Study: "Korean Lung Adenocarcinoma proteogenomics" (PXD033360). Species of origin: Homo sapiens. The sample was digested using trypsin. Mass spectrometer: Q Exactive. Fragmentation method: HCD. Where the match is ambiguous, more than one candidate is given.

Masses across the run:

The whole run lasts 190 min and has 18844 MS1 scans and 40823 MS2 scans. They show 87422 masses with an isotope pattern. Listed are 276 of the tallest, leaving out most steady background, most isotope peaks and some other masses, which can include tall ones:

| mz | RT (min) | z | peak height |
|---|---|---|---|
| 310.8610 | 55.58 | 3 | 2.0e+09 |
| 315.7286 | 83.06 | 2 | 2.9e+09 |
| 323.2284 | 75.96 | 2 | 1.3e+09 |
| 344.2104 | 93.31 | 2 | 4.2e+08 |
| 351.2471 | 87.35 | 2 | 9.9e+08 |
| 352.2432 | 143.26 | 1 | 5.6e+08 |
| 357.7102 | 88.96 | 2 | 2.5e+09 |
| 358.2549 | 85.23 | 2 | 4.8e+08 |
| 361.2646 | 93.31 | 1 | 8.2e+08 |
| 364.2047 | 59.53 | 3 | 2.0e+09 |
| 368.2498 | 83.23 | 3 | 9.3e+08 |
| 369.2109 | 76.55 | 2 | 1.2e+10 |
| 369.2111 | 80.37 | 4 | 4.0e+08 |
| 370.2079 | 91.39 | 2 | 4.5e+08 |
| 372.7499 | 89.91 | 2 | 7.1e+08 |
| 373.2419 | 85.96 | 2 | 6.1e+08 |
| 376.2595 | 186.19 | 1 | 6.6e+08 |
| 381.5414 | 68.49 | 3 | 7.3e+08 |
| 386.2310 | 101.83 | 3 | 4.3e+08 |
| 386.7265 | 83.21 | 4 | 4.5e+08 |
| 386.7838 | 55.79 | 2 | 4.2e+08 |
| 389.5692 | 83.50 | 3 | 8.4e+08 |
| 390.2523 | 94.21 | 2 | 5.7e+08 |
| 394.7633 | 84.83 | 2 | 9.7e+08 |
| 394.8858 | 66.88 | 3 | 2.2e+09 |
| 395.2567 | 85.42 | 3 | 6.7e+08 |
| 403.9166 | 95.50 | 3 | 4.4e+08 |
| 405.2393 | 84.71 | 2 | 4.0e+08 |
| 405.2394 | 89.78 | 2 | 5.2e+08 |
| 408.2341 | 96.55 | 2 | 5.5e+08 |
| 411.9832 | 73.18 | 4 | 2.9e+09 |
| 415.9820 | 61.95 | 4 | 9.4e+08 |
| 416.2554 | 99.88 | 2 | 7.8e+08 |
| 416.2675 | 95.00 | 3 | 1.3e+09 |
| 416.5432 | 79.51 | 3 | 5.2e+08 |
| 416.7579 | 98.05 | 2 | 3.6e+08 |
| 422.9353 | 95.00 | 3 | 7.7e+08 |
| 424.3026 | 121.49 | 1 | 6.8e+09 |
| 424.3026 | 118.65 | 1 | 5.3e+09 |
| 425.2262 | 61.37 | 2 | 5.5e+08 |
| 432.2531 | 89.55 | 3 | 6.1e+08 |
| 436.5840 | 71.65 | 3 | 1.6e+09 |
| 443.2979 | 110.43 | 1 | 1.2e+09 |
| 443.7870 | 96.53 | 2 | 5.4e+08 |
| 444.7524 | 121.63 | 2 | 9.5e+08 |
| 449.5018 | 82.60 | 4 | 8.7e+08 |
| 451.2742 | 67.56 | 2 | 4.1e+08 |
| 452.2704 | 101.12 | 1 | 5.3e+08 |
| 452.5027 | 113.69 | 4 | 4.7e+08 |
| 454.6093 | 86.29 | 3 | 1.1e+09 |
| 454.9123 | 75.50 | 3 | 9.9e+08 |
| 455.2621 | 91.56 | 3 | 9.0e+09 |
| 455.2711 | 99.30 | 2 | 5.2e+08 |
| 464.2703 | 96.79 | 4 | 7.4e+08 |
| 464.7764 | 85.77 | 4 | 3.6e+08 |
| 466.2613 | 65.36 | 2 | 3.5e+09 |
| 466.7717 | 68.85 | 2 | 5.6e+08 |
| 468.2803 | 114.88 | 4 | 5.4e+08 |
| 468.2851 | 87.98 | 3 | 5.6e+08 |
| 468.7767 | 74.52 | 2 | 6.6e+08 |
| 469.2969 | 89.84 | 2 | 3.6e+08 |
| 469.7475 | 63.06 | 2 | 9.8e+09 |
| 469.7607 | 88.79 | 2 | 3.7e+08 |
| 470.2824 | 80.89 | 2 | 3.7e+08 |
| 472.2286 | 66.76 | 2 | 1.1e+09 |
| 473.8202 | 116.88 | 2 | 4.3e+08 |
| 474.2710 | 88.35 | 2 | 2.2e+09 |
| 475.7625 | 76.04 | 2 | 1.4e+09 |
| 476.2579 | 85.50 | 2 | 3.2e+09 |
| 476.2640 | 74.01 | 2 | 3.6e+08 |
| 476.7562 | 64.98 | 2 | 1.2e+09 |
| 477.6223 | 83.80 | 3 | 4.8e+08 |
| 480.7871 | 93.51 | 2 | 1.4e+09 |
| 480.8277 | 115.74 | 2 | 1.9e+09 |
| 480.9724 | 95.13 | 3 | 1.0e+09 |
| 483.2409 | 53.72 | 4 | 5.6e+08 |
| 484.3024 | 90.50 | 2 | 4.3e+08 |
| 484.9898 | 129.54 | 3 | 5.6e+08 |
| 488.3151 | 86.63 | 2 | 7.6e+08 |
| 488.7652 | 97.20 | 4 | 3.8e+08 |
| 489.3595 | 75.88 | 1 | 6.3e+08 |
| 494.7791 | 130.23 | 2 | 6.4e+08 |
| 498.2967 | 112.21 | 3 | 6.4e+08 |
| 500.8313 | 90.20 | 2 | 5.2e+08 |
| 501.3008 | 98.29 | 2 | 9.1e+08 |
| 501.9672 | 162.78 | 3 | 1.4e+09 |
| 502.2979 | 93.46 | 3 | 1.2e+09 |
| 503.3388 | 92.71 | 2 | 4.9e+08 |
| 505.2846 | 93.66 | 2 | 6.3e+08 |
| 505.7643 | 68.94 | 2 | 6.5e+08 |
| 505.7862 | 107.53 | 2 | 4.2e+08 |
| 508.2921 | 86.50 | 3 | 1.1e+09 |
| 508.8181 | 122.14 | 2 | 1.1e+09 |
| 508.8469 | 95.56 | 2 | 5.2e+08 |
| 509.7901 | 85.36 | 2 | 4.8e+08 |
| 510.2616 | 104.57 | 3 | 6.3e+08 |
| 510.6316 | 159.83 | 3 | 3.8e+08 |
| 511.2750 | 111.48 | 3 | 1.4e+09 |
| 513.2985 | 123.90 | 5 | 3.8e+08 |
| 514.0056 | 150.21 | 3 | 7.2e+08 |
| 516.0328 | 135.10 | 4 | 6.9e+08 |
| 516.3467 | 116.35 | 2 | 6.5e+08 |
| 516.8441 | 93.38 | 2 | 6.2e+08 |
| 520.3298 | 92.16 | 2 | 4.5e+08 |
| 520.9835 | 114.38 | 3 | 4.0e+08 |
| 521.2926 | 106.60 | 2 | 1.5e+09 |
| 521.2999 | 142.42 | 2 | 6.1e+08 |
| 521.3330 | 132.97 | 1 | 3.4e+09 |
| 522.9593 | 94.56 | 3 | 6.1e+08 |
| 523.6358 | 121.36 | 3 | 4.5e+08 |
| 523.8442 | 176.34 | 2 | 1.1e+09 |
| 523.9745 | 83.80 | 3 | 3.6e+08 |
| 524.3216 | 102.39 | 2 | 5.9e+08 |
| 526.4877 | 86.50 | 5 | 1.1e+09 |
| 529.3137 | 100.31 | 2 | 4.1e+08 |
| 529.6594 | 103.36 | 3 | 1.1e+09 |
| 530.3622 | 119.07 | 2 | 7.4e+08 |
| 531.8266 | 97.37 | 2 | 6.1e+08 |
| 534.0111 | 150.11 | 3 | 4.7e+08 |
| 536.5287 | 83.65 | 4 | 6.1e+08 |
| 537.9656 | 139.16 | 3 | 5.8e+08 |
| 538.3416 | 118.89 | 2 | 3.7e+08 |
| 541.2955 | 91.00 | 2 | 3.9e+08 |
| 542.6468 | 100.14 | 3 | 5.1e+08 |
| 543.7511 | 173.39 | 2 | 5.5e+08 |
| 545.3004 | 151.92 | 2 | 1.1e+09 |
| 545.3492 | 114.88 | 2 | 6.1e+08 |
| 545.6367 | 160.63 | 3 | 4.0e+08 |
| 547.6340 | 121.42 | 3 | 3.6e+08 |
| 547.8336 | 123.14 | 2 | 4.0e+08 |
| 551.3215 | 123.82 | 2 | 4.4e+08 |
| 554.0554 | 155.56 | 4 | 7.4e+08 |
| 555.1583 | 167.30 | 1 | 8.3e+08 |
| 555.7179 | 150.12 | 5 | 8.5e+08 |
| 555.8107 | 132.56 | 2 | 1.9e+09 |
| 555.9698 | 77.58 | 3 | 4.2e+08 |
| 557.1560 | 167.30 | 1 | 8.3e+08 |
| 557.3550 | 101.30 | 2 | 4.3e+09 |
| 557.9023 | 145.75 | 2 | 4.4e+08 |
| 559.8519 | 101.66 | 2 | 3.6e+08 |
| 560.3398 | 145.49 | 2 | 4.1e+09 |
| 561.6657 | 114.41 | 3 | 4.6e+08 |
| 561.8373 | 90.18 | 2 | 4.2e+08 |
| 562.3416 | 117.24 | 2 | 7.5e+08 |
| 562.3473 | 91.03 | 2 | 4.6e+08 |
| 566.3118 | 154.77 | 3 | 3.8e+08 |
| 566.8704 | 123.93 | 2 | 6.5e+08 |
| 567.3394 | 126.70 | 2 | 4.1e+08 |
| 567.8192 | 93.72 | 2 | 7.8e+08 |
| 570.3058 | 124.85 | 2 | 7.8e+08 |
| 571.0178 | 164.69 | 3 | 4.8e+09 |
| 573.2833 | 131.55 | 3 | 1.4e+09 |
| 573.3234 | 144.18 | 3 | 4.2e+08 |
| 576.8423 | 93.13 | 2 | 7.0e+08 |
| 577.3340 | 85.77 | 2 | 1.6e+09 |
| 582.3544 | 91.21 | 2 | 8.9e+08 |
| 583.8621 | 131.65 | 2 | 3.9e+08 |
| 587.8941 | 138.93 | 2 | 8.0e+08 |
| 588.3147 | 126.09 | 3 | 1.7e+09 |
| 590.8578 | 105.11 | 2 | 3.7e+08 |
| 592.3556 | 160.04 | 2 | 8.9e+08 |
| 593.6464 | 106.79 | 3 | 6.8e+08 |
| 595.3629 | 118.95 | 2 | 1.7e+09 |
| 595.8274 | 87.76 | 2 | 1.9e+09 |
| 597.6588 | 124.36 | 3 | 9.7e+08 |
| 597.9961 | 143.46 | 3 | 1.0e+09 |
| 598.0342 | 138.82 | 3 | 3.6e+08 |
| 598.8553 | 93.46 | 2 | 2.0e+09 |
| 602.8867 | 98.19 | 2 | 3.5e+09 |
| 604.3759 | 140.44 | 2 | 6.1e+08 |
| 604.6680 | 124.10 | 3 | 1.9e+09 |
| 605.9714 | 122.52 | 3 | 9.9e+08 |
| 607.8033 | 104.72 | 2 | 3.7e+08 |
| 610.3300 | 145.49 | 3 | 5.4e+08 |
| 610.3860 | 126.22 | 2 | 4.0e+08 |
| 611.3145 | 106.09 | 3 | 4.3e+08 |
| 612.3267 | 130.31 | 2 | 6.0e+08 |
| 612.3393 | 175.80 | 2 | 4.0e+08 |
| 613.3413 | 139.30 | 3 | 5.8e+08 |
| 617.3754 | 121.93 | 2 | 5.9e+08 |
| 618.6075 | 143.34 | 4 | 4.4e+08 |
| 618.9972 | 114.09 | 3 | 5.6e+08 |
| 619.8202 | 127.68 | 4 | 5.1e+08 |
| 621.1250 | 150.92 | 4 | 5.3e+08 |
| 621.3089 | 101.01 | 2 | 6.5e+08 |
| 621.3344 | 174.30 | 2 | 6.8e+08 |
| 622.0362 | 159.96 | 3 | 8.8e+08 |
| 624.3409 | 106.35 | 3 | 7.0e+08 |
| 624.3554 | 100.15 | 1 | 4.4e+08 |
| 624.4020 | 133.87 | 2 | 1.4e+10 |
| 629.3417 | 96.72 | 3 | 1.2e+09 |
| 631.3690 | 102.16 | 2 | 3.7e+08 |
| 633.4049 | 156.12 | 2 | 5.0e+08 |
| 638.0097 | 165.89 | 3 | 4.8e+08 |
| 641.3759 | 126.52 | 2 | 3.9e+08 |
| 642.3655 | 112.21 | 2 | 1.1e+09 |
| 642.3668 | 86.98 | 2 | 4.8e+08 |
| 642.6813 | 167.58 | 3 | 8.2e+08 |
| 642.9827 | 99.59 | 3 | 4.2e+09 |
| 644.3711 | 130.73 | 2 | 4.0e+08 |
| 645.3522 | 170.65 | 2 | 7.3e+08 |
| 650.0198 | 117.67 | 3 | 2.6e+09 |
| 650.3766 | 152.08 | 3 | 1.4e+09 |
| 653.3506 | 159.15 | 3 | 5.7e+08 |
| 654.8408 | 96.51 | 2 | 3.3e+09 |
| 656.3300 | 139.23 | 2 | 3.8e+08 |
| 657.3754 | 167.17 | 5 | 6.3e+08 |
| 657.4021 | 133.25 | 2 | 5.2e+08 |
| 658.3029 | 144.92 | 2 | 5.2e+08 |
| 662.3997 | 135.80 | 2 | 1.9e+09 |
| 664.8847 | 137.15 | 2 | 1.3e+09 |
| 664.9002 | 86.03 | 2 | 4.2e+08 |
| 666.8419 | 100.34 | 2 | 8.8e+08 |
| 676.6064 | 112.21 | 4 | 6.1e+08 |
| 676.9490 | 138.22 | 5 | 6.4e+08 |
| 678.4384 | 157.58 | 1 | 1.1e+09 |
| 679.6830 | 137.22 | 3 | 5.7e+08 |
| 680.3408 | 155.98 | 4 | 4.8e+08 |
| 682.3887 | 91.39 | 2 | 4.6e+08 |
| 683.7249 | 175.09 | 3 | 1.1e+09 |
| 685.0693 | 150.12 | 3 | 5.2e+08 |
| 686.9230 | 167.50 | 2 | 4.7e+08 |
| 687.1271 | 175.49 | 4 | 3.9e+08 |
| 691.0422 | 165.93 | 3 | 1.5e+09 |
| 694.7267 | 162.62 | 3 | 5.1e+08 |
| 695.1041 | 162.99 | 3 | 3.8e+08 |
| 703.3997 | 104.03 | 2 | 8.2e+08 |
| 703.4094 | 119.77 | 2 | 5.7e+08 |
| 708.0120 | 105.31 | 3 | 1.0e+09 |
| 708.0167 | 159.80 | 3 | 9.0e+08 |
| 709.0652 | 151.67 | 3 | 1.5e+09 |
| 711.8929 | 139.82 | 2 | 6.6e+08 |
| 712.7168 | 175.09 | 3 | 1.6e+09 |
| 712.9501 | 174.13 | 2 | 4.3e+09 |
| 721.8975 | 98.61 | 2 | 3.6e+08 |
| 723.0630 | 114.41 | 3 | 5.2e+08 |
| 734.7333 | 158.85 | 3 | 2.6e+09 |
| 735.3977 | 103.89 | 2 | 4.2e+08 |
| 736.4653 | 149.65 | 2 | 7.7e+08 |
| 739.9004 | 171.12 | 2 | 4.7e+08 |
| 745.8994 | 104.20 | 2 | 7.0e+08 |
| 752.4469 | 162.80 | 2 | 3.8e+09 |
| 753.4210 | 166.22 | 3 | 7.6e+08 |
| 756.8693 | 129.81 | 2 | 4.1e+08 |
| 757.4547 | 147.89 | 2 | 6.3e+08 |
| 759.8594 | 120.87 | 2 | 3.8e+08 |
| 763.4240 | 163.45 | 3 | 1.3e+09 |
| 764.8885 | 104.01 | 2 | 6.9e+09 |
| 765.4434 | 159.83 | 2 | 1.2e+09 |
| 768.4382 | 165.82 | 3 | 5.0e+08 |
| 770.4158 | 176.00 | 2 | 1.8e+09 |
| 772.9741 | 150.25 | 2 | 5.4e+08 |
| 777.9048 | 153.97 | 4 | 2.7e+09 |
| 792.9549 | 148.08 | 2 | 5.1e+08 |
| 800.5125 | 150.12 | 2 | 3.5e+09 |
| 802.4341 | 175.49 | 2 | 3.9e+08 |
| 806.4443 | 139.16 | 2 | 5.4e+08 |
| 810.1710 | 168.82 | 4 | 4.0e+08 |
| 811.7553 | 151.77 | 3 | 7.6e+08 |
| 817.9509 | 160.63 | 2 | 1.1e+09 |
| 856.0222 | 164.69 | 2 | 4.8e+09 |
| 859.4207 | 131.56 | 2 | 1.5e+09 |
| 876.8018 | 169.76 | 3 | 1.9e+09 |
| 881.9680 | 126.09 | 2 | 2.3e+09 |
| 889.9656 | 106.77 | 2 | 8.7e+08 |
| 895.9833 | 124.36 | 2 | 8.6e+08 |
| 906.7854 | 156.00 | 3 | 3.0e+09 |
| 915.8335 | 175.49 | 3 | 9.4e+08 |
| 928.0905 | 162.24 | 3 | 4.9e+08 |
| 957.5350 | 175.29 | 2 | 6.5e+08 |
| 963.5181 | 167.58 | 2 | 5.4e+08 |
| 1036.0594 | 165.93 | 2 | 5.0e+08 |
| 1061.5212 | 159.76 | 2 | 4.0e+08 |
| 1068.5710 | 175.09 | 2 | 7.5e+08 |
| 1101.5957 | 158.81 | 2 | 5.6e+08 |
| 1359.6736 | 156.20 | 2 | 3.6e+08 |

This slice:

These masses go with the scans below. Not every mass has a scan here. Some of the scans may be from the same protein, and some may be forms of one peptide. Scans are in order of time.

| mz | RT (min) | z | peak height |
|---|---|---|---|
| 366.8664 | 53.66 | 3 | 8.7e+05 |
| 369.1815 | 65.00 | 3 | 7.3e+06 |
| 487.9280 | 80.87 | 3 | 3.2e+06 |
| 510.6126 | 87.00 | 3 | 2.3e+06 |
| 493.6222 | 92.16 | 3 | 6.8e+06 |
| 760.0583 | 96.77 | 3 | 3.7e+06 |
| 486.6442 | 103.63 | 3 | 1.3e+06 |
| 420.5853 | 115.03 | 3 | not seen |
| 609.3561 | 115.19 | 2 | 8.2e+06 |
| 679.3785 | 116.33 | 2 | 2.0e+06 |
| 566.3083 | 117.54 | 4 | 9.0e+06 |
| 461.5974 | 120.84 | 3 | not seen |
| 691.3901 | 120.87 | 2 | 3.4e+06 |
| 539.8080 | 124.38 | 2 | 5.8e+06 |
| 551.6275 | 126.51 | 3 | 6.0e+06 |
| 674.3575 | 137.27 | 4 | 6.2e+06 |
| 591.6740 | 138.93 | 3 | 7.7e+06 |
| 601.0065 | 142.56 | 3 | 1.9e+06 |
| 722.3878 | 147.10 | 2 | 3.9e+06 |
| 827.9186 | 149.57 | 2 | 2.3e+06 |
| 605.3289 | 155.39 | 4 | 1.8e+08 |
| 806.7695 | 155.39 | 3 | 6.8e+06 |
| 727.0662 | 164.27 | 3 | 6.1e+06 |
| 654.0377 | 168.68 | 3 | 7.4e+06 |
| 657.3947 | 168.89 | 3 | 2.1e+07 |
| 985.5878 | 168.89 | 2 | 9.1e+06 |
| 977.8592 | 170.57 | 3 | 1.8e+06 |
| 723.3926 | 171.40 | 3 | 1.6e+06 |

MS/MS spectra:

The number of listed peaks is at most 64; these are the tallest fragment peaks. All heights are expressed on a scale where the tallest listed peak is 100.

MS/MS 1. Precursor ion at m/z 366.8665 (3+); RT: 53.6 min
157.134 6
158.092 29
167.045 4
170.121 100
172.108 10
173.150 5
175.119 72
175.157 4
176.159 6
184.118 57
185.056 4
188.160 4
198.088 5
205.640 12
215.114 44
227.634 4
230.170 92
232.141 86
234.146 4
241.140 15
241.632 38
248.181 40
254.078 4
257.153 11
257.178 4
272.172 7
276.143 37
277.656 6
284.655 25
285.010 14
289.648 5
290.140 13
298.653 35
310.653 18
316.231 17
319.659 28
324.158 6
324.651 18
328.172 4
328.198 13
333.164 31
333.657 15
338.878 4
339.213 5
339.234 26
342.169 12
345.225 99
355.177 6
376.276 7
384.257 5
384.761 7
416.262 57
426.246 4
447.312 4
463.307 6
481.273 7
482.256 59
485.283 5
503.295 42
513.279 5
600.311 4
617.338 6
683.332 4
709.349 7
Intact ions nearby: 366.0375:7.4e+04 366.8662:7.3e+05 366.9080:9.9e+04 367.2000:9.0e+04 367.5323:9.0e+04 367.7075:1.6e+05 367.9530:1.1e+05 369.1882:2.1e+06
Peak identities:
158.09	y1-NH3
175.12	y1
184.12	b1^2+
215.11	y2-NH3
230.17	whole tag
232.14	y2
241.63	b2^2+
289.65	b3-H2O^2+
290.14	b3-NH3^2+
298.65	b3^2+
328.20	y3-NH3
333.16	b4-H2O^2+
333.66	b4-NH3^2+
339.23	a1
342.17	b4^2+
345.23	y3
416.26	y4
482.26	b2
485.28	y5-H2O
503.30	y5
600.31	y6-NH3
617.34	y6
683.33	b4
Possible peptides:
1. (tmt)-HDNSAIGR (firm)

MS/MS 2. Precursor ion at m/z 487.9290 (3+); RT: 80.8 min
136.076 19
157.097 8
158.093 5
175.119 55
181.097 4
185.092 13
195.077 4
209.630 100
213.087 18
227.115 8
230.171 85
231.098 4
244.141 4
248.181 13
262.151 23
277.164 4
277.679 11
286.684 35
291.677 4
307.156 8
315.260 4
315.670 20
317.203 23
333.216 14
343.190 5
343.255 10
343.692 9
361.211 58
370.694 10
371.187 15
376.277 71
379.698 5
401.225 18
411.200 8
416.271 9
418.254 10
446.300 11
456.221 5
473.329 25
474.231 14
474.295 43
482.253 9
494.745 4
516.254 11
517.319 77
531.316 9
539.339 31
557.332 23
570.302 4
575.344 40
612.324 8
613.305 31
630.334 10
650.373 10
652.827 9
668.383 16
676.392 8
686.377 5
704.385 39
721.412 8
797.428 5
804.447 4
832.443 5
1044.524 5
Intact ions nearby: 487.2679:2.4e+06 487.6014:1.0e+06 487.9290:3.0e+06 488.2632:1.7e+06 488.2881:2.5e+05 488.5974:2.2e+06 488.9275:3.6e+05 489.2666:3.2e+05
Peak identities:
158.09	y1-NH3
175.12	y1
185.09	PD-CO internal
209.63	y3^2+
213.09	PD internal
230.17	whole tag
231.10	TE internal
244.14	SR internal
307.16	y5-NH3^2+
315.67	y5^2+
333.22	a1
361.21	b1
370.69	y6-H2O^2+
371.19	y6-NH3^2+
379.70	y6^2+
401.23	y3-NH3
418.25	y3
446.30	a2
456.22	PDSR internal
474.30	b2
482.25	p-NH3^3+
494.75	y8^2+
516.25	y4-NH3
557.33	b3-H2O
575.34	b3
612.32	y5-H2O
613.31	y5-NH3
630.33	y5
676.39	a4
686.38	b4-H2O
704.39	b4
804.45	a5
832.44	b5
1044.52	b7
Possible peptides:
1. (tmt)-MITEQPDSRR (firm)

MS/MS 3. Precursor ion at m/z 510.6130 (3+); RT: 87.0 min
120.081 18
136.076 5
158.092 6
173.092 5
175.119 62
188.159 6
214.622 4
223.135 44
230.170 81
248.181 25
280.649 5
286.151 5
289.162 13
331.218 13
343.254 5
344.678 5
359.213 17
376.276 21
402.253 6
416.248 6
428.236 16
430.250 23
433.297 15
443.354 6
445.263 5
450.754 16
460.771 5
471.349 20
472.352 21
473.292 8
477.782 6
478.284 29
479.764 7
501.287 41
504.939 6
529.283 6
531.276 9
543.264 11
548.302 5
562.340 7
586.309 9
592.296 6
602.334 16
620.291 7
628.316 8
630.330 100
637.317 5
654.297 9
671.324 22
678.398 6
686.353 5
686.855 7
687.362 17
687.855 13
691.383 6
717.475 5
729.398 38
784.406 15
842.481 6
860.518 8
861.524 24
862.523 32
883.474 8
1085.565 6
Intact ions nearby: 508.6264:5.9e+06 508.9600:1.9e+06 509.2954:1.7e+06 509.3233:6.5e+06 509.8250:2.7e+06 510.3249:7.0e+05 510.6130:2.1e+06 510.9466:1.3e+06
Peak identities:
158.09	y1-NH3
175.12	y1
214.62	y3-NH3^2+
223.14	y3^2+
230.17	whole tag
280.65	y4^2+
331.22	y2
344.68	y5^2+
359.21	b1
402.25	a2
428.24	y3-NH3
430.25	b2
445.26	y3
450.75	y7^2+
473.29	a3
501.29	b3
504.94	p-NH3^3+
543.26	y4-NH3
586.31	y10^2+
602.33	a4
630.33	b4
671.32	y5-NH3
729.40	b5
784.41	y6-NH3
842.48	b6
883.47	y7-NH3
1085.57	b8
Possible peptides:
1. (tmt)-EAAEVLQN(deam)NRR (firm)

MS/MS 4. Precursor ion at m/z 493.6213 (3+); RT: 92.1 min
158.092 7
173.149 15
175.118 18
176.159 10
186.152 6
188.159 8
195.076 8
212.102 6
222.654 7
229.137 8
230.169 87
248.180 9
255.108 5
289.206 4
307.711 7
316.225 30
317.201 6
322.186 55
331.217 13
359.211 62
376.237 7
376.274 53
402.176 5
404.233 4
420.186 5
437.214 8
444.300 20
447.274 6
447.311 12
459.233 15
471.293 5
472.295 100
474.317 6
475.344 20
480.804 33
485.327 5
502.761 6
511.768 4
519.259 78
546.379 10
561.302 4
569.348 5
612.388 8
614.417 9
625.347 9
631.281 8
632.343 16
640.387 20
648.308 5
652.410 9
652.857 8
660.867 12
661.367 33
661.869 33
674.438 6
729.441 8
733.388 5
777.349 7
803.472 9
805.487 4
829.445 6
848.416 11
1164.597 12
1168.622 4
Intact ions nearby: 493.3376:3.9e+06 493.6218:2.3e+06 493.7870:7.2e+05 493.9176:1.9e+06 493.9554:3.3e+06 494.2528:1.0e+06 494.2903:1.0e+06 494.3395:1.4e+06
Peak identities:
230.17	whole tag
289.21	a1
307.71	y3-NH3^2+
316.23	y3^2+
317.20	b1
359.21	y7^3+
376.24	a2
376.27	y1
404.23	b2
472.30	y6-NH3^2+
475.34	y2
480.80	y6^2+
502.76	b7^2+
519.26	b3
614.42	y3-NH3
632.34	b4
729.44	y4-NH3
733.39	b5
848.42	b6
Possible peptides:
1. (tmt)-SSDLTDRVK(tmt) (good)

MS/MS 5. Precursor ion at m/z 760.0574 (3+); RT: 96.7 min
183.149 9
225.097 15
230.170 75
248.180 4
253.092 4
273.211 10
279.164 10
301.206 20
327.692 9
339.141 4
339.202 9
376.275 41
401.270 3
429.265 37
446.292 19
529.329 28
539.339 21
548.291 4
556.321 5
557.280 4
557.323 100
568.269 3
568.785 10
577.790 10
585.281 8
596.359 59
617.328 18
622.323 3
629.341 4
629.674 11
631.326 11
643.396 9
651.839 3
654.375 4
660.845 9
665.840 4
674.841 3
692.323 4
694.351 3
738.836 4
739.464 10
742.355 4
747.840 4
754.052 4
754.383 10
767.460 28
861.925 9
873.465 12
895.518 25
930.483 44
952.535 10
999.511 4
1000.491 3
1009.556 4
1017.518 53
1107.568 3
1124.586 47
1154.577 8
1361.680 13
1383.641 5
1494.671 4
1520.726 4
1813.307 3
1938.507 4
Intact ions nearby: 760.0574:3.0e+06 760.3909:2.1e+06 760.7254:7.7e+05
Peak identities:
225.10	HS internal
230.17	whole tag
253.09	DH internal
273.21	a1
301.21	b1
339.20	QPL internal
376.28	y1
401.27	a2
429.27	b2
529.33	a3
539.34	y2
557.32	b3
568.27	PLQGGD internal
568.79	y8-H2O^2+
577.79	y8^2+
596.36	y3
622.32	b10-H2O^2+
631.33	b10^2+
654.38	b4
665.84	b11-H2O^2+
674.84	b11^2+
692.32	y11^2+
694.35	b12-H2O^2+
739.46	a5
747.84	y12-NH3^2+
754.05	p-H2O^3+
754.38	p-NH3^3+
767.46	b5
873.47	y5
895.52	b6
930.48	y6
952.54	b7
999.51	y7-H2O
1000.49	y7-NH3
1009.56	b8
1017.52	y7
1107.57	b9-NH3
1124.59	b9
1154.58	y8
1383.64	y11
1494.67	y12-NH3
Possible peptides:
1. (tmt)-AQQPLQGGDHSGNYGYK(tmt) (firm)

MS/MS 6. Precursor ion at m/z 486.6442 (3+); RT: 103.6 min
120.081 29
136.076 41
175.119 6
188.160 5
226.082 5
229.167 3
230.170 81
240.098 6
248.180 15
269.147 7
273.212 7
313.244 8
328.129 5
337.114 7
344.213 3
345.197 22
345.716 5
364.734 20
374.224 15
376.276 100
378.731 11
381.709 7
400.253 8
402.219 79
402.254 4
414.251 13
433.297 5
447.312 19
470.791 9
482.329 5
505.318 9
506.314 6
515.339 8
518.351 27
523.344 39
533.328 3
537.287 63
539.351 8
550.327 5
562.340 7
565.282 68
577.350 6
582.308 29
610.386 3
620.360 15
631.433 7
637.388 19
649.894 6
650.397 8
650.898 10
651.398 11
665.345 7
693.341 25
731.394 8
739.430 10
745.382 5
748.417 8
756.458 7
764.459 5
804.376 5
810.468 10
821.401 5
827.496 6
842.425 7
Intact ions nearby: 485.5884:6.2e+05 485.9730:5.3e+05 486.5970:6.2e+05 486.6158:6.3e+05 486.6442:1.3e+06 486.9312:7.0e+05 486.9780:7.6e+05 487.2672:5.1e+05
Peak identities:
230.17	whole tag
376.28	y1
378.73	b4^2+
414.25	b5^2+
447.31	y2
470.79	b6^2+
482.33	b2-NH3
506.31	b7^2+
518.35	y3
610.39	b3-NH3
631.43	y4
739.43	b4-NH3
756.46	b4
810.47	b5-NH3
827.50	b5
Possible peptides:
1. (tmt)-RLQEALAAK(tmt) (firm)

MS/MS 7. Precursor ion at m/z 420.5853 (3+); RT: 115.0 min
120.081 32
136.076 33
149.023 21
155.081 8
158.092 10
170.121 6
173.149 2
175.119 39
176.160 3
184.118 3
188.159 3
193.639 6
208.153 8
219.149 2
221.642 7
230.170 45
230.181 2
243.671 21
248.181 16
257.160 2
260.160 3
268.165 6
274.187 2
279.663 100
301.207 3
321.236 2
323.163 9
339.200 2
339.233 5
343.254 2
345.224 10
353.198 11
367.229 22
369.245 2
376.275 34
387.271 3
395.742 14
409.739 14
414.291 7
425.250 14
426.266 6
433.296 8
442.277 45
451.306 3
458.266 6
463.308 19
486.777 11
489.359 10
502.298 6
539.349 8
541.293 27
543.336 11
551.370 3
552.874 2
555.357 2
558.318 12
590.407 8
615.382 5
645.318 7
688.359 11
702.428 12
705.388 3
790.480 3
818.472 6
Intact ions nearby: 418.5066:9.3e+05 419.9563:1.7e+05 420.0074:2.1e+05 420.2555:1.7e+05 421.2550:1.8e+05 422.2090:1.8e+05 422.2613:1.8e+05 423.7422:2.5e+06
Peak identities:
120.08	F immonium
155.08	PG internal
158.09	y1-NH3
175.12	y1
193.64	b1^2+
221.64	y4^2+
230.17	whole tag
268.17	IPG internal
279.66	b3^2+
345.22	y3
353.20	b4^2+
409.74	b5^2+
425.25	y4-NH3
426.27	b2-NH3
442.28	y4
458.27	b6^2+
486.78	b7^2+
541.29	b3-NH3
555.36	y5
558.32	b3
688.36	b4-NH3
702.43	y6
705.39	b4
790.48	a5
818.47	b5
Possible peptides:
1. (tmt)-RGDFIPGLR (firm)

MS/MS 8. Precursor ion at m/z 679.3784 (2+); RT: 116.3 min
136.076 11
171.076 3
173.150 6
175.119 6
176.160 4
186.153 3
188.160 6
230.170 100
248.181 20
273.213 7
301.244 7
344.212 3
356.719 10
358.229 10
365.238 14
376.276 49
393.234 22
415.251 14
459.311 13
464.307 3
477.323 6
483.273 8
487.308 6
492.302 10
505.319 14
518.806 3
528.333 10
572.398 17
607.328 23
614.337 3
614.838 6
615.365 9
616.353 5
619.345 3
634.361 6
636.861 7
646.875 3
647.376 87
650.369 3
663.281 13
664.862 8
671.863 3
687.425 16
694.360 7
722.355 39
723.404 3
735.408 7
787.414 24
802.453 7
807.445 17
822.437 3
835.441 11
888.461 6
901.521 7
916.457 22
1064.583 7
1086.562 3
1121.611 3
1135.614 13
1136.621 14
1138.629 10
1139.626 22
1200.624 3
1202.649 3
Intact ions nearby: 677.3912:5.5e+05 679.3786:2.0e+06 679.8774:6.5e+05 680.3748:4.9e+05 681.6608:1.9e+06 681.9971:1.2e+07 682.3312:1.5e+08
Peak identities:
136.08	Y immonium
230.17	whole tag
365.24	a1
376.28	y1
393.23	b1
459.31	y2-CH4SO
464.31	a2
492.30	b2
572.40	y3-CH4SO
607.33	b3
647.38	p-CH4SO^2+
687.43	y4-CH4SO
694.36	a4
722.36	b4
802.45	y5-CH4SO
807.45	a5
835.44	b5
901.52	y6-CH4SO
Possible peptides:
1. (tmt)-YVDDIM(ox)K(tmt) (firm)

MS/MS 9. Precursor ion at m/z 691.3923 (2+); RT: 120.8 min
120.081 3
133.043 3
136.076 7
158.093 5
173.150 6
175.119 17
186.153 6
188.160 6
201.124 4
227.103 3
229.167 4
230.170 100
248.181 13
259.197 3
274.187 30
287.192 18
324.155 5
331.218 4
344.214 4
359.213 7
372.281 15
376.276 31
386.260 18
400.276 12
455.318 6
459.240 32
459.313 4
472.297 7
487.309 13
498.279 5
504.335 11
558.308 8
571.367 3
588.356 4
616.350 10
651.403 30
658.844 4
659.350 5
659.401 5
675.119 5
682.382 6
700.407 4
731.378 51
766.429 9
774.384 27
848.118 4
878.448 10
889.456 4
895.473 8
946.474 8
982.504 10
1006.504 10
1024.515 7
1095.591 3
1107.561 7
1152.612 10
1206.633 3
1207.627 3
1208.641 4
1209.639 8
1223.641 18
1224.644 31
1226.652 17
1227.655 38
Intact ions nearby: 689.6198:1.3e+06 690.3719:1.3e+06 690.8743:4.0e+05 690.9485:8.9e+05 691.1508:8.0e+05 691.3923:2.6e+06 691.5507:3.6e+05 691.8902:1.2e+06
Peak identities:
120.08	F immonium
230.17	whole tag
259.20	a1
287.19	b1
372.28	a2
376.28	y1
400.28	b2
459.31	a3
487.31	b3
504.34	y2
588.36	a4
616.35	b4
651.40	y3
682.38	p-H2O^2+
731.38	b5
766.43	y4
878.45	b6
895.47	y5
982.50	y6
1006.50	b7
1095.59	y7
Possible peptides:
1. (tmt)-GLSEDFQK(tmt) (firm)

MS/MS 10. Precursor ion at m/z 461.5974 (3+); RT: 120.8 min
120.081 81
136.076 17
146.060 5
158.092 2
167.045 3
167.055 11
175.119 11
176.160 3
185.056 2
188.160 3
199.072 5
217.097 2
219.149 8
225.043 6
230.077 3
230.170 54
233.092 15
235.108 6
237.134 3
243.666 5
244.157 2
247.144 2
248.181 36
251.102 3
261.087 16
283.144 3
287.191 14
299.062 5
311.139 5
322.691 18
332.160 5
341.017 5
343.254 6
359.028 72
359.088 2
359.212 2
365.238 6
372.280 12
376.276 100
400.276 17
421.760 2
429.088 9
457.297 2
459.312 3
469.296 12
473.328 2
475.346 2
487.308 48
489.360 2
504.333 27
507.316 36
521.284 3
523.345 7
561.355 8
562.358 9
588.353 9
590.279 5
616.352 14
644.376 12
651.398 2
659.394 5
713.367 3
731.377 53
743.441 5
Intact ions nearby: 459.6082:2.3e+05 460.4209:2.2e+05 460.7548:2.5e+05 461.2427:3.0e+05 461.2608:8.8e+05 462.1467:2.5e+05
Peak identities:
120.08	F immonium
230.17	whole tag
244.16	y2-NH3^2+
287.19	b1
372.28	a2
376.28	y1
400.28	b2
459.31	a3
469.30	b3-H2O
487.31	b3
504.33	y2
588.35	a4
616.35	b4
651.40	y3
713.37	b5-H2O
731.38	b5
Possible peptides:
1. (tmt)-GLSEDFQK(tmt) with an M+1 precursor (firm)

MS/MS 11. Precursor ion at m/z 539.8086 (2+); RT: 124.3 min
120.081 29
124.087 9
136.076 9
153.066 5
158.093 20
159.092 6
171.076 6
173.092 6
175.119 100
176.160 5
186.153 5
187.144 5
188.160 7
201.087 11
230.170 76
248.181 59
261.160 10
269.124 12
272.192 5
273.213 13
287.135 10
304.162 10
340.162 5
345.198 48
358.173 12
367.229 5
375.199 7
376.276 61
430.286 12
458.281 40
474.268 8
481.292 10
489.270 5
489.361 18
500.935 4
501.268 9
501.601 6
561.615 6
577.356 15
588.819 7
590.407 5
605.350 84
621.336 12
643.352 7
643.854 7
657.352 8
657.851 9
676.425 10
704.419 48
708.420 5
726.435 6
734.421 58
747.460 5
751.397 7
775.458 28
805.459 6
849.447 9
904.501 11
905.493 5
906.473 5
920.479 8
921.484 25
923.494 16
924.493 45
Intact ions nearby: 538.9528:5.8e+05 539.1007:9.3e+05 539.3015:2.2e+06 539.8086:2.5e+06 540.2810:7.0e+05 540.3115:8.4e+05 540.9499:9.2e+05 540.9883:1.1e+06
Peak identities:
120.08	F immonium
158.09	y1-NH3
173.09	AE-CO internal
175.12	y1
201.09	AE internal
230.17	whole tag
261.16	LF internal
287.14	y2-NH3
304.16	y2
345.20	b1
358.17	y3-NH3
375.20	y3
430.29	a2
458.28	b2
474.27	y4
577.36	a3
605.35	b3
621.34	y5
676.43	a4
704.42	b4
734.42	y6
747.46	a5
775.46	b5
904.50	b6
Possible peptides:
1. (tmt)-DLFVAER (firm)

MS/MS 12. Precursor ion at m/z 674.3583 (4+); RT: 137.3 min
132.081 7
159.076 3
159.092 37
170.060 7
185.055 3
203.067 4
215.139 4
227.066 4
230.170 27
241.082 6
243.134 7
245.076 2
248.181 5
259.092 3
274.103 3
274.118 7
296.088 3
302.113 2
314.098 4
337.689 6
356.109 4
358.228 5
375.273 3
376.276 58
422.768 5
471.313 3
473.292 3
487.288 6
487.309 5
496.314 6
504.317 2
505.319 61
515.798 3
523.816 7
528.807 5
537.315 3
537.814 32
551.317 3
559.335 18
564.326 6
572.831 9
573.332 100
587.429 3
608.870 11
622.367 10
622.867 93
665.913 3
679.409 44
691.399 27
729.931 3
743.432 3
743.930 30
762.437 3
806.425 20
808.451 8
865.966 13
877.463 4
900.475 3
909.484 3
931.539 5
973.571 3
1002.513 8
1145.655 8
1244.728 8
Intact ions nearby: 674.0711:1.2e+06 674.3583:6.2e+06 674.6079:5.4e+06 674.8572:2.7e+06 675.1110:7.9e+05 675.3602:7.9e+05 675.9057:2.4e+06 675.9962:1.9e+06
Peak identities:
159.08	SA internal
159.09	W immonium
185.06	DS-H2O internal
203.07	DS internal
215.14	LE-CO internal
227.07	ED-H2O internal
230.17	whole tag
241.08	EE-H2O internal
243.13	LE internal
245.08	ED internal
259.09	EE internal
274.10	DSA internal
274.12	DW-CO internal
302.11	DW internal
337.69	y3-NH3^2+
376.28	y1
422.77	b3^2+
487.29	b4^2+
487.31	y2-H2O
505.32	y2
528.81	b5-H2O^2+
537.81	b5^2+
564.33	b6-H2O^2+
573.33	b6^2+
587.43	b1
622.87	b7^2+
679.41	b8^2+
691.40	y3
743.93	b9^2+
806.43	y4
808.45	b10^2+
865.97	b11^2+
877.46	y5
900.48	b12-H2O^2+
909.48	b12^2+
973.57	b4
1002.51	b14^2+
1145.66	b6
1244.73	b7
Possible peptides:
1. (tmt)-K(tmt)QEETAVLEEDSADWEK(tmt) (firm)

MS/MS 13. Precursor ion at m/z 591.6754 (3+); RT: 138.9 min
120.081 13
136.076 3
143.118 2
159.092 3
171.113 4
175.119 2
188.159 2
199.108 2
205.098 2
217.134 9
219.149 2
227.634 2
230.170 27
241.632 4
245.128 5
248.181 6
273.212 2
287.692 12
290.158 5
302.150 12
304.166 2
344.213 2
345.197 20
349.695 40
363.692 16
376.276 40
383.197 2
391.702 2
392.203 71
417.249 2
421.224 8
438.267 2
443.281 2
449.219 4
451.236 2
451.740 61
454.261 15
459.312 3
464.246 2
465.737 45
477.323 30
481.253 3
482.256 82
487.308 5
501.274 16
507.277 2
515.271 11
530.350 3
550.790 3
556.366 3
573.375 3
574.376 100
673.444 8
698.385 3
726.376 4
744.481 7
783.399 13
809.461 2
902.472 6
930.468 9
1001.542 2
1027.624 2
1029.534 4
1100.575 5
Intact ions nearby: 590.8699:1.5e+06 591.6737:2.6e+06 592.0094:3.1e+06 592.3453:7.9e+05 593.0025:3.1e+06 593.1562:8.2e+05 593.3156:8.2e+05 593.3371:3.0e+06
Peak identities:
120.08	F immonium
143.12	VA-CO internal
171.11	VA internal
199.11	PT internal
205.10	FG internal
217.13	PF-CO internal
230.17	whole tag
241.63	b2^2+
245.13	PF internal
287.69	y3^2+
290.16	b3^2+
302.15	PFG internal
304.17	GFV internal
345.20	b1
363.69	b4^2+
376.28	y1
383.20	b5-H2O^2+
392.20	b5^2+
417.25	FVAV internal
449.22	PFGF internal
451.24	FGFV internal
454.26	a2
459.31	y2-H2O
464.25	b2-H2O
465.74	b6^2+
477.32	y2
482.26	b2
515.27	b7^2+
550.79	b8^2+
556.37	y3-H2O
574.38	y3
673.44	y4
698.39	a4
726.38	b4
744.48	y5
783.40	b5
902.47	a6
930.47	b6
1001.54	a7
1029.53	b7
1100.58	b8
Possible peptides:
1. (tmt)-DHPFGFVAVPTK(tmt) (firm)

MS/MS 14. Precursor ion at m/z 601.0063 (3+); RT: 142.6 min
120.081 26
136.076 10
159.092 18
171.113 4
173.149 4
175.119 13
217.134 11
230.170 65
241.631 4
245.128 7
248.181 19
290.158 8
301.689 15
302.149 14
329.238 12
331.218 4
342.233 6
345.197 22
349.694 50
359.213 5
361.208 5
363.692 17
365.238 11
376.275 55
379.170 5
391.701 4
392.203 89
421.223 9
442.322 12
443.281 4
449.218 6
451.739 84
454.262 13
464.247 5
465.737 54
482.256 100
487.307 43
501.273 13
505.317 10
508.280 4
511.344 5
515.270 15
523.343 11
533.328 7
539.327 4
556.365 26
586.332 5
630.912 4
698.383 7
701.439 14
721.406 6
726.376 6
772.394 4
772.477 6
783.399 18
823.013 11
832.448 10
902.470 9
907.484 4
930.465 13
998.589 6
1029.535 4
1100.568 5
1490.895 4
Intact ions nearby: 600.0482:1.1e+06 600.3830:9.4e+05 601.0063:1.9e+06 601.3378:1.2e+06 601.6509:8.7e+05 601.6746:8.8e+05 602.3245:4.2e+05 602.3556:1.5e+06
Relative to scan 13, the neutral mass is about 27.99 Da heavier. The peaks in common include that scan's b5, b5^2+, b6, b6^2+, b7, b7^2+, b8 and y1. Shifted by that mass, divided by the ion's charge: that scan's y2 to 505.32, y3^2+ to 301.69, y4 to 701.44, y5 to 772.48.
Peak identities:
120.08	F immonium
171.11	VA internal
217.13	PF-CO internal
230.17	whole tag
241.63	b2^2+
245.13	PF internal
290.16	b3^2+
301.69	y3^2+
302.15	PFG internal
345.20	b1
363.69	b4^2+
376.28	y1
392.20	b5^2+
449.22	PFGF internal
454.26	a2
464.25	b2-H2O
465.74	b6^2+
482.26	b2
487.31	y2-H2O
505.32	y2
515.27	b7^2+
698.38	a4
701.44	y4
726.38	b4
772.48	y5
783.40	b5
902.47	a6
930.47	b6
1029.54	b7
1100.57	b8
Possible peptides:
1. (tmt)-DHPFGFVAVPT(fo)K(tmt) (good)

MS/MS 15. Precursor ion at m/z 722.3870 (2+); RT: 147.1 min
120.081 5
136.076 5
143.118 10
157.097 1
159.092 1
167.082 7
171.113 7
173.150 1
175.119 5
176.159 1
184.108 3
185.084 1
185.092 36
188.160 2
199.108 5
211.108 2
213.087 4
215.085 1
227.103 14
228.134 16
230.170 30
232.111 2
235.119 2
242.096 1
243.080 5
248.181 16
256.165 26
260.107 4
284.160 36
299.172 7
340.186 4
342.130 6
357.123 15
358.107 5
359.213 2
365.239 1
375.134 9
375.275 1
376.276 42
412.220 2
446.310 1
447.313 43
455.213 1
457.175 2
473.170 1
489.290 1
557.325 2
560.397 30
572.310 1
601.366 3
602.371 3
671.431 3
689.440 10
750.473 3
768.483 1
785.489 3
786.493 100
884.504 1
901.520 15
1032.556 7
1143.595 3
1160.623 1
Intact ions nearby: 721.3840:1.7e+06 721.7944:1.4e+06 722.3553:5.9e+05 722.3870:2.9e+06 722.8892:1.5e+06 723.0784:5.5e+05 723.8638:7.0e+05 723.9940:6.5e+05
Peak identities:
143.12	AV-CO internal
157.10	a2
167.08	b2-H2O
171.11	AV internal
185.09	b2
199.11	PE-CO internal
213.09	DP internal
227.10	PE internal
228.13	VQ internal
230.17	whole tag
232.11	QM-CO internal
256.17	a3
260.11	QM internal
284.16	b3
299.17	AVQ internal
340.19	PEL internal
342.13	DPE internal
375.13	QMD internal
376.28	y1
412.22	b4
447.31	y2
455.21	DPEL internal
473.17	MDPE internal
560.40	y3
671.43	y4-H2O
689.44	y4
768.48	y5-H2O
786.49	y5
901.52	y6
1032.56	y7
1143.60	y8-NH3
1160.62	y8
Possible peptides:
1. (ac)-AAVQMDPELAK(tmt) (firm)

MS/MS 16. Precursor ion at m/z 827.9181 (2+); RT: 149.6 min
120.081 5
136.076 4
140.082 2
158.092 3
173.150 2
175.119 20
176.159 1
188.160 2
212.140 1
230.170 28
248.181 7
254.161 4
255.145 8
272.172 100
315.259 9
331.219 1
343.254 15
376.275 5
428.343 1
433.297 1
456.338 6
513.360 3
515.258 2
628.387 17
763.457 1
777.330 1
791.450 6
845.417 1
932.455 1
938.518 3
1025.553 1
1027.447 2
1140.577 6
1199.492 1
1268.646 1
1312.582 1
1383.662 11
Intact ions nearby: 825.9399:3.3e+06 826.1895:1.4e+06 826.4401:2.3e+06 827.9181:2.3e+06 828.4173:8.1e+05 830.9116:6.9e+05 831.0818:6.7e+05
Peak identities:
120.08	F immonium
136.08	Y immonium
158.09	y1-NH3
175.12	y1
230.17	whole tag
254.16	y2-H2O
255.15	y2-NH3
272.17	y2
315.26	a1
343.25	b1
428.34	a2
456.34	b2
513.36	b3
515.26	y4
628.39	b4
763.46	a5
791.45	b5
938.52	b6
1025.55	b7
1027.45	y8
1140.58	b8
1199.49	y10
1268.65	b9
1312.58	y11
1383.66	b10
Possible peptides:
1. (tmt)-IIGDYFSDQDPR (firm)

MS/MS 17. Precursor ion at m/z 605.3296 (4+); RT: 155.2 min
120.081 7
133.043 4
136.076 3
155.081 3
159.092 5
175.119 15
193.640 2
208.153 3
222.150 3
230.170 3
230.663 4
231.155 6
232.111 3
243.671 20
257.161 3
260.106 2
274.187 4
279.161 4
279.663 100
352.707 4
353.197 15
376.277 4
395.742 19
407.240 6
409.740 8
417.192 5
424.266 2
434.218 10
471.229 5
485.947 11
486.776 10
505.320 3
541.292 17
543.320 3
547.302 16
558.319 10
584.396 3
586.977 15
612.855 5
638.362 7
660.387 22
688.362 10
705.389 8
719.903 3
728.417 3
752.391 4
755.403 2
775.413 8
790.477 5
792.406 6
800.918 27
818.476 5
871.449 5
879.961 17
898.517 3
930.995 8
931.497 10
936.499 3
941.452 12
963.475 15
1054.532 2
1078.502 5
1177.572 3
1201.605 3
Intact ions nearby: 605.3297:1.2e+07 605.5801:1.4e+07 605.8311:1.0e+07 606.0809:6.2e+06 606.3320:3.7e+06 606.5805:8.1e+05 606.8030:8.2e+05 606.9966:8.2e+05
Compared with scan 7, this peptide measures about 1158.56 Da heavier. Shared peaks include that scan's b3, b3^2+, b4, b4^2+, b5, b5^2+, b7^2+ and y1. Moved by the same mass, divided by the ion's charge: scan 7's y4^2+ to 800.92 (y14^2+ here).
Peak identities:
120.08	F immonium
133.04	C(cam) immonium
155.08	PG internal
175.12	y1
193.64	b1^2+
222.15	b2^2+
230.17	whole tag
232.11	C(cam)V-CO internal
257.16	y2-NH3
260.11	C(cam)V internal
274.19	y2
279.66	b3^2+
353.20	b4^2+
409.74	b5^2+
417.19	y3-NH3
424.27	PGLR internal
434.22	y3
485.95	b11^3+
486.78	b7^2+
541.29	b3-NH3
543.32	b8^2+
547.30	y4
558.32	b3
586.98	b14^3+
612.86	b9-NH3^2+
638.36	PGLRVD internal
660.39	y5
688.36	b4-NH3
705.39	b4
719.90	b11-NH3^2+
728.42	b11^2+
752.39	y13^2+
775.41	y6
790.48	a5
792.41	y14-NH3^2+
800.92	y14^2+
818.48	b5
871.45	b14-NH3^2+
879.96	b14^2+
931.00	y16^2+
931.50	y16^2+ 13C
936.50	b15^2+
963.48	y8
1078.50	y9
1177.57	y10
Possible peptides:
1. (tmt)-RGDFIPGLRVDGMDILC(cam)VR (firm)

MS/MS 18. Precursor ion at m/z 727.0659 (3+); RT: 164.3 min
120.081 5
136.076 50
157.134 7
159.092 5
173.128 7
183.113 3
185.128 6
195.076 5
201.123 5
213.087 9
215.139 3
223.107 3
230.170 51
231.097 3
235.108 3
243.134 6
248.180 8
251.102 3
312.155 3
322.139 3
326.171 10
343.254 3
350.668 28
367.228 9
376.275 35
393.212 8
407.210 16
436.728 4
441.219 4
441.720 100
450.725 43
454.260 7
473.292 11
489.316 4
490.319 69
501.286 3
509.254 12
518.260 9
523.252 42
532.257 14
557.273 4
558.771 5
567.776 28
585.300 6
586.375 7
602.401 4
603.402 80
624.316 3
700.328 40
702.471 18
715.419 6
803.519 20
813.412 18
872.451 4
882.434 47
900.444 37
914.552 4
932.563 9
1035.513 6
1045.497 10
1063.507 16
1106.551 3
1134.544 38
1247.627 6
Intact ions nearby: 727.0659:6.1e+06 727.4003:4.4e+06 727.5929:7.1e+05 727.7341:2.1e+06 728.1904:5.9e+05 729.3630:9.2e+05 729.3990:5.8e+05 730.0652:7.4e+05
Peak identities:
136.08	Y immonium
157.13	AL-CO internal
173.13	LS-CO internal
183.11	LS-H2O internal
185.13	AL internal
201.12	LS internal
213.09	ET-H2O internal
215.14	LE-CO internal
223.11	SY-CO internal
230.17	whole tag
231.10	ET internal
235.11	YA internal
243.13	LE internal
251.10	SY internal
322.14	SYA internal
350.67	b4^2+
367.23	b1
376.28	y1
407.21	b5^2+
441.72	b6-H2O^2+
450.73	b6^2+
454.26	b2
473.29	y2-NH3
490.32	y2
523.25	b7-H2O^2+
532.26	b7^2+
558.77	b8-H2O^2+
567.78	b8^2+
585.30	b3
586.38	y3-NH3
603.40	y3
624.32	b9^2+
700.33	b4
702.47	y4
803.52	y5
813.41	b5
872.45	a6
882.43	b6-H2O
900.44	b6
914.55	y6-H2O
932.56	y6
1035.51	a7
1045.50	b7-H2O
1063.51	b7
1106.55	a8
1134.54	b8
1247.63	b9
Possible peptides:
1. (tmt)-HSMDLSYALETVLNK(tmt) (firm)

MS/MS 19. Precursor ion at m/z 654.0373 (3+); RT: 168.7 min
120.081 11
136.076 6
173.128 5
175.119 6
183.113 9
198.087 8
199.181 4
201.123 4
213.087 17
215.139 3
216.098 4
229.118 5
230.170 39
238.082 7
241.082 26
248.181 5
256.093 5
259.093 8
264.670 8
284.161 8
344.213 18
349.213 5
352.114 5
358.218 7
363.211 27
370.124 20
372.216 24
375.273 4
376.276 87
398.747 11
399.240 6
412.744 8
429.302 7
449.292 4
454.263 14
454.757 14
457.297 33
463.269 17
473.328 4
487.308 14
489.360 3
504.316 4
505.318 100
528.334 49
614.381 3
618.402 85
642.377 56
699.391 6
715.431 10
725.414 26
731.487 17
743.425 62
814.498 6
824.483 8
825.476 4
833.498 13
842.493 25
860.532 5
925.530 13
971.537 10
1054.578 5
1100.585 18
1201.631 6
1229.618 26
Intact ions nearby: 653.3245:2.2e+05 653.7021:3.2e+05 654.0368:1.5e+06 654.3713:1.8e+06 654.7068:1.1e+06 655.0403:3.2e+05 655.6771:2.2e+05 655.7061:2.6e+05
Peak identities:
173.13	TV-CO internal
183.11	TV-H2O internal
198.09	NT-H2O internal
201.12	TV internal
216.10	NT internal
229.12	VT(fo) internal
230.17	whole tag
241.08	T(fo)E-H2O internal
259.09	T(fo)E internal
344.21	b1
376.28	y1
429.30	a2
457.30	b2
487.31	y2-H2O
505.32	y2
528.33	b3
614.38	a4
618.40	y3
642.38	b4
715.43	a5
725.41	b5-H2O
731.49	y4
743.43	b5
814.50	a6
824.48	b6-H2O
842.49	b6
860.53	y5
971.54	b7
1100.59	b8
1201.63	a9
1229.62	b9
Possible peptides:
1. (tmt)-NLANTVT(fo)EEILEK(tmt) (good)

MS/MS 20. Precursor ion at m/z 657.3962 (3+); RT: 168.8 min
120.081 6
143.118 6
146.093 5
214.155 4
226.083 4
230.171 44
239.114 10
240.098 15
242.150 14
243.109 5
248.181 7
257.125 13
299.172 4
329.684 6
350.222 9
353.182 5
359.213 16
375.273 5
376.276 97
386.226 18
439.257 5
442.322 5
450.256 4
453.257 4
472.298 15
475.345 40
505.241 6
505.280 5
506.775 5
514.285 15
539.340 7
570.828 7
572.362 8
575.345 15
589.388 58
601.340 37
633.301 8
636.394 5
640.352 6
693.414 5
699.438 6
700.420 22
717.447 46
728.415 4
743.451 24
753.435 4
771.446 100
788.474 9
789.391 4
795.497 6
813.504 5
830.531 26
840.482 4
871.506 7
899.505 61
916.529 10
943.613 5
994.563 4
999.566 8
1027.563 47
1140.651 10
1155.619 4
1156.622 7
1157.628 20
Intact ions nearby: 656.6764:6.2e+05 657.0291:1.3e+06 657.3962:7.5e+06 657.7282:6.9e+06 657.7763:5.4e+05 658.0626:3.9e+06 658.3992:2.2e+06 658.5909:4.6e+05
Peak identities:
214.16	LQ-CO internal
230.17	whole tag
242.15	LQ internal
243.11	QN internal
257.13	QQ internal
299.17	GLQ internal
359.21	b1
376.28	y1
472.30	b2
475.35	y2
572.36	y3-NH3
589.39	y3
601.34	b3
640.35	b4-H2O
699.44	y4-H2O
700.42	y4-NH3
717.45	y4
743.45	a5
753.44	b5-H2O
771.45	b5
813.50	y5-NH3
830.53	y5
871.51	a6
899.51	b6
943.61	y6
999.57	a7
1027.56	b7
1140.65	b8
Possible peptides:
1. (tmt)-ELEGLQQLLQNVK(tmt) (firm)

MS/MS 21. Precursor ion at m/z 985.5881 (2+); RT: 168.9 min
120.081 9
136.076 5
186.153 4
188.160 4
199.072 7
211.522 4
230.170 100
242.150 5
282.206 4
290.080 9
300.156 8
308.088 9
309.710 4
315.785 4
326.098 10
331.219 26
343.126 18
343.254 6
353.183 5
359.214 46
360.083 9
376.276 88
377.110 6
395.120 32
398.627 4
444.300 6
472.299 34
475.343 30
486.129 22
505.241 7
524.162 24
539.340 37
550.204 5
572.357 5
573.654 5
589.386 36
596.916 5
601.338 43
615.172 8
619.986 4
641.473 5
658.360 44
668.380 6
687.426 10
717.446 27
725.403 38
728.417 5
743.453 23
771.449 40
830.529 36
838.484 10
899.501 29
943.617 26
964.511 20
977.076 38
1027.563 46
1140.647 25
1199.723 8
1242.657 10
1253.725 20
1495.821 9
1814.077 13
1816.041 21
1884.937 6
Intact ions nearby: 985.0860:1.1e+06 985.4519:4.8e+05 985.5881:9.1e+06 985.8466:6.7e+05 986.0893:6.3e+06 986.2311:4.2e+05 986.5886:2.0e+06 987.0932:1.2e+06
Same neutral mass as scan 20, at another charge and at about the same time. Recurring here: that scan's b7, b8, y1, y2, y3, y4, y5 and y6.
Peak identities:
230.17	whole tag
242.15	LQ internal
300.16	LEG internal
331.22	a1
359.21	b1
376.28	y1
444.30	a2
472.30	b2
475.34	y2
572.36	y3-NH3
589.39	y3
601.34	b3
658.36	b4
717.45	y4
743.45	a5
771.45	b5
830.53	y5
899.50	b6
943.62	y6
977.08	p-NH3^2+
1027.56	b7
1140.65	b8
1199.72	y8
1253.73	b9
1495.82	b11
Possible peptides:
1. (tmt)-ELEGLQQLLQNVK(tmt) (firm)

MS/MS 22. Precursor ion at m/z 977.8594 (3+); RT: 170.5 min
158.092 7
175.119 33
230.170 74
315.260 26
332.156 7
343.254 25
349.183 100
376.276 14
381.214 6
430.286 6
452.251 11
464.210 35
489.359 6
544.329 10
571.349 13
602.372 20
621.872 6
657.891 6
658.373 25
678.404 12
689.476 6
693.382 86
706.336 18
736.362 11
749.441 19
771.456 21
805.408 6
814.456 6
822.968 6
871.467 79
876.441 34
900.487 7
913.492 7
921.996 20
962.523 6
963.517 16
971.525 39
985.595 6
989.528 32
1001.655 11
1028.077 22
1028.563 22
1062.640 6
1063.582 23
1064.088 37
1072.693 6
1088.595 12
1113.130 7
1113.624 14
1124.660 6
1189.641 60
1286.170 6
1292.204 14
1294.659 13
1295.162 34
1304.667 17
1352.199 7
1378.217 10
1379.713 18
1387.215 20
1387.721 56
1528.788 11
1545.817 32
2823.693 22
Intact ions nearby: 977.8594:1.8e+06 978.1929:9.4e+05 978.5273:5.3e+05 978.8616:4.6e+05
Peak identities:
158.09	y1-NH3
175.12	y1
230.17	whole tag
315.26	a1
332.16	y3-NH3
343.25	b1
349.18	y3
430.29	b2
464.21	y4
544.33	b3
571.35	b8^2+
658.37	b4
693.38	b10^2+
706.34	y6
771.46	b5
805.41	y7
871.47	b13^2+
876.44	y8
922.00	b14^2+
962.52	b15-H2O^2+
971.53	b15^2+
985.60	b7
989.53	y9
1028.08	b16^2+
1063.58	b17^2+
1064.09	b17^2+ 13C
1088.60	y10
1113.13	b18^2+
1113.62	b18^2+ 13C
1124.66	b8-NH3
1189.64	y11
1294.66	y23^2+
1295.16	y23^2+ 13C
1304.67	y12
1528.79	y14-NH3
1545.82	y14
Possible peptides:
1. (tmt)-ISNNITLREDQLDTVLAVLEDSSR with an M+1 precursor (firm)

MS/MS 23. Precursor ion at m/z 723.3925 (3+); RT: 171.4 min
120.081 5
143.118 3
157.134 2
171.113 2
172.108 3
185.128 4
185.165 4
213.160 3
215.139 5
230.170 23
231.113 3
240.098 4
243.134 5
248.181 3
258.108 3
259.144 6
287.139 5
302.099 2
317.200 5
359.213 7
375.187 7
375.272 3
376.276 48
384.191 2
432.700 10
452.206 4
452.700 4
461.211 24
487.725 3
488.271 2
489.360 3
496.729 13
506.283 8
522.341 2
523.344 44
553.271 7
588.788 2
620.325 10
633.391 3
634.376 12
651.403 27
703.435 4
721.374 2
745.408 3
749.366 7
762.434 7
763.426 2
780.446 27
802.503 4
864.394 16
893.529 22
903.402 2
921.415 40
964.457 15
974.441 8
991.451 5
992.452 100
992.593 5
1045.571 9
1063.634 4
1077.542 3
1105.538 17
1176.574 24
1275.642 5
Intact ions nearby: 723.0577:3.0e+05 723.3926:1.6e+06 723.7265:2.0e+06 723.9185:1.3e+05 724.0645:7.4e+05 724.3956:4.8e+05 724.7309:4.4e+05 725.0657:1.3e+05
Peak identities:
120.08	F immonium
143.12	AV-CO internal
157.13	AL-CO internal
171.11	AV internal
185.13	AL internal
185.17	VL-CO internal
213.16	VL internal
215.14	LQ(deam)-CO internal
230.17	whole tag
243.13	LQ(deam) internal
258.11	Q(deam)Q internal
302.10	EDG internal
359.21	b1
376.28	y1
488.27	b2-H2O
506.28	b2
523.34	y2
620.33	b3
633.39	y3-H2O
634.38	y3-NH3
651.40	y3
721.37	a4
749.37	b4
762.43	y4-H2O
763.43	y4-NH3
780.45	y4
864.39	b5
893.53	y5
903.40	b6-H2O
921.42	b6
964.46	a7
974.44	b7-H2O
992.45	b7
992.59	y6
1063.63	y7
1077.54	a8
1105.54	b8
1176.57	b9
1275.64	b10
Possible peptides:
1. (tmt)-EFNEDGALAVLQ(deam)QFK(tmt) (firm)

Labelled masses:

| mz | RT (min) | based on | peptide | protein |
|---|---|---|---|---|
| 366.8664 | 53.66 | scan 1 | (tmt)-HDNSAIGR | ARHGEF12 |
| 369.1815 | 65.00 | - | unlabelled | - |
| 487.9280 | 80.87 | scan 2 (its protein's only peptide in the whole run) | (tmt)-MITEQPDSRR | TIAL1 (rests on one peptide) |
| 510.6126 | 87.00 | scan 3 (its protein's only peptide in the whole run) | (tmt)-EAAEVLQN(deam)NRR | UBE2M (rests on one peptide) |
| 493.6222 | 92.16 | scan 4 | (tmt)-SSDLTDRVK(tmt) | AQP1 |
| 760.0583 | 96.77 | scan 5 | (tmt)-AQQPLQGGDHSGNYGYK(tmt) | SYNCRIP |
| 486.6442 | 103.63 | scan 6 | (tmt)-RLQEALAAK(tmt) | GOLGA3 |
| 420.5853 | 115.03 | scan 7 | (tmt)-RGDFIPGLR | PDHA1 |
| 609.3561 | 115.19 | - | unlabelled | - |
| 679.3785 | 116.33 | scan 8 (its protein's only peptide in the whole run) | (tmt)-YVDDIM(ox)K(tmt) | ELMOD2 (rests on one peptide) |
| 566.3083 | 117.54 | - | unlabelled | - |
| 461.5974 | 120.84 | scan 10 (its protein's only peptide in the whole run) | (tmt)-GLSEDFQK(tmt) with an M+1 precursor | NCDN (rests on one peptide) |
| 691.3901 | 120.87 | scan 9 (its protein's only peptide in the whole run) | (tmt)-GLSEDFQK(tmt) | NCDN (rests on one peptide) |
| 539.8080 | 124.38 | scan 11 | (tmt)-DLFVAER | ARHGEF12 |
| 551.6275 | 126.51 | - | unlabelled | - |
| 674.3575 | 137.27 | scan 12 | (tmt)-K(tmt)QEETAVLEEDSADWEK(tmt) | SYAP1 |
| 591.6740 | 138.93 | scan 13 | (tmt)-DHPFGFVAVPTK(tmt) | UBE2I |
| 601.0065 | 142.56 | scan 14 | (tmt)-DHPFGFVAVPT(fo)K(tmt) | UBE2I |
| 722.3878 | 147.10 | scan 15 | (ac)-AAVQMDPELAK(tmt) | AAR2 |
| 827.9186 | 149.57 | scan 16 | (tmt)-IIGDYFSDQDPR | INTS4 |
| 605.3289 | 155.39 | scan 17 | (tmt)-RGDFIPGLRVDGMDILC(cam)VR | PDHA1 |
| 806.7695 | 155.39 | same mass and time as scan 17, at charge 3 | (tmt)-RGDFIPGLRVDGMDILC(cam)VR | PDHA1 |
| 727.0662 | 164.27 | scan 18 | (tmt)-HSMDLSYALETVLNK(tmt) | AAR2 |
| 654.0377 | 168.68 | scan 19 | (tmt)-NLANTVT(fo)EEILEK(tmt) | SYNCRIP |
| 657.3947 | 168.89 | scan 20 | (tmt)-ELEGLQQLLQNVK(tmt) | GOLGA3 |
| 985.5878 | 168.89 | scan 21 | (tmt)-ELEGLQQLLQNVK(tmt) | GOLGA3 |
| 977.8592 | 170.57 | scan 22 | (tmt)-ISNNITLREDQLDTVLAVLEDSSR with an M+1 precursor | INTS4 |
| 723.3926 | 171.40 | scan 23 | (tmt)-EFNEDGALAVLQ(deam)QFK(tmt) | SYNCRIP |

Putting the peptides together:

- Scans 1 and 11: 2 peptides of Rho guanine nucleotide exchange factor 12 (ARHGEF12, Q9NZN5). These scans cover residues 610-617 and 1207-1213 of its 1544 residues.
- Scans 5, 19 and 23: 3 peptides of Heterogeneous nuclear ribonucleoprotein Q (SYNCRIP, O60506). These scans cover residues 67-81, 344-356 and 591-607 of its 623 residues.
- Scans 6, 20 and 21: 2 peptides of Golgin subfamily A member 3 (GOLGA3, Q08378). These scans cover residues 1009-1017 and 1317-1329 of its 1498 residues.
- Scans 7 and 17: 2 peptides of Pyruvate dehydrogenase E1 component subunit alpha, somatic form, mitochondrial (PDHA1, P08559). These scans cover residues 245-263 of its 390 residues.
- Scans 15 and 18: 2 peptides of Protein AAR2 homolog (AAR2, Q9Y312). These scans cover residues 2-12 and 228-242 of its 384 residues.
- Scans 16 and 22: 2 peptides of Integrator complex subunit 4 (INTS4, Q96HW7). These scans cover residues 199-210 and 438-461 of its 963 residues.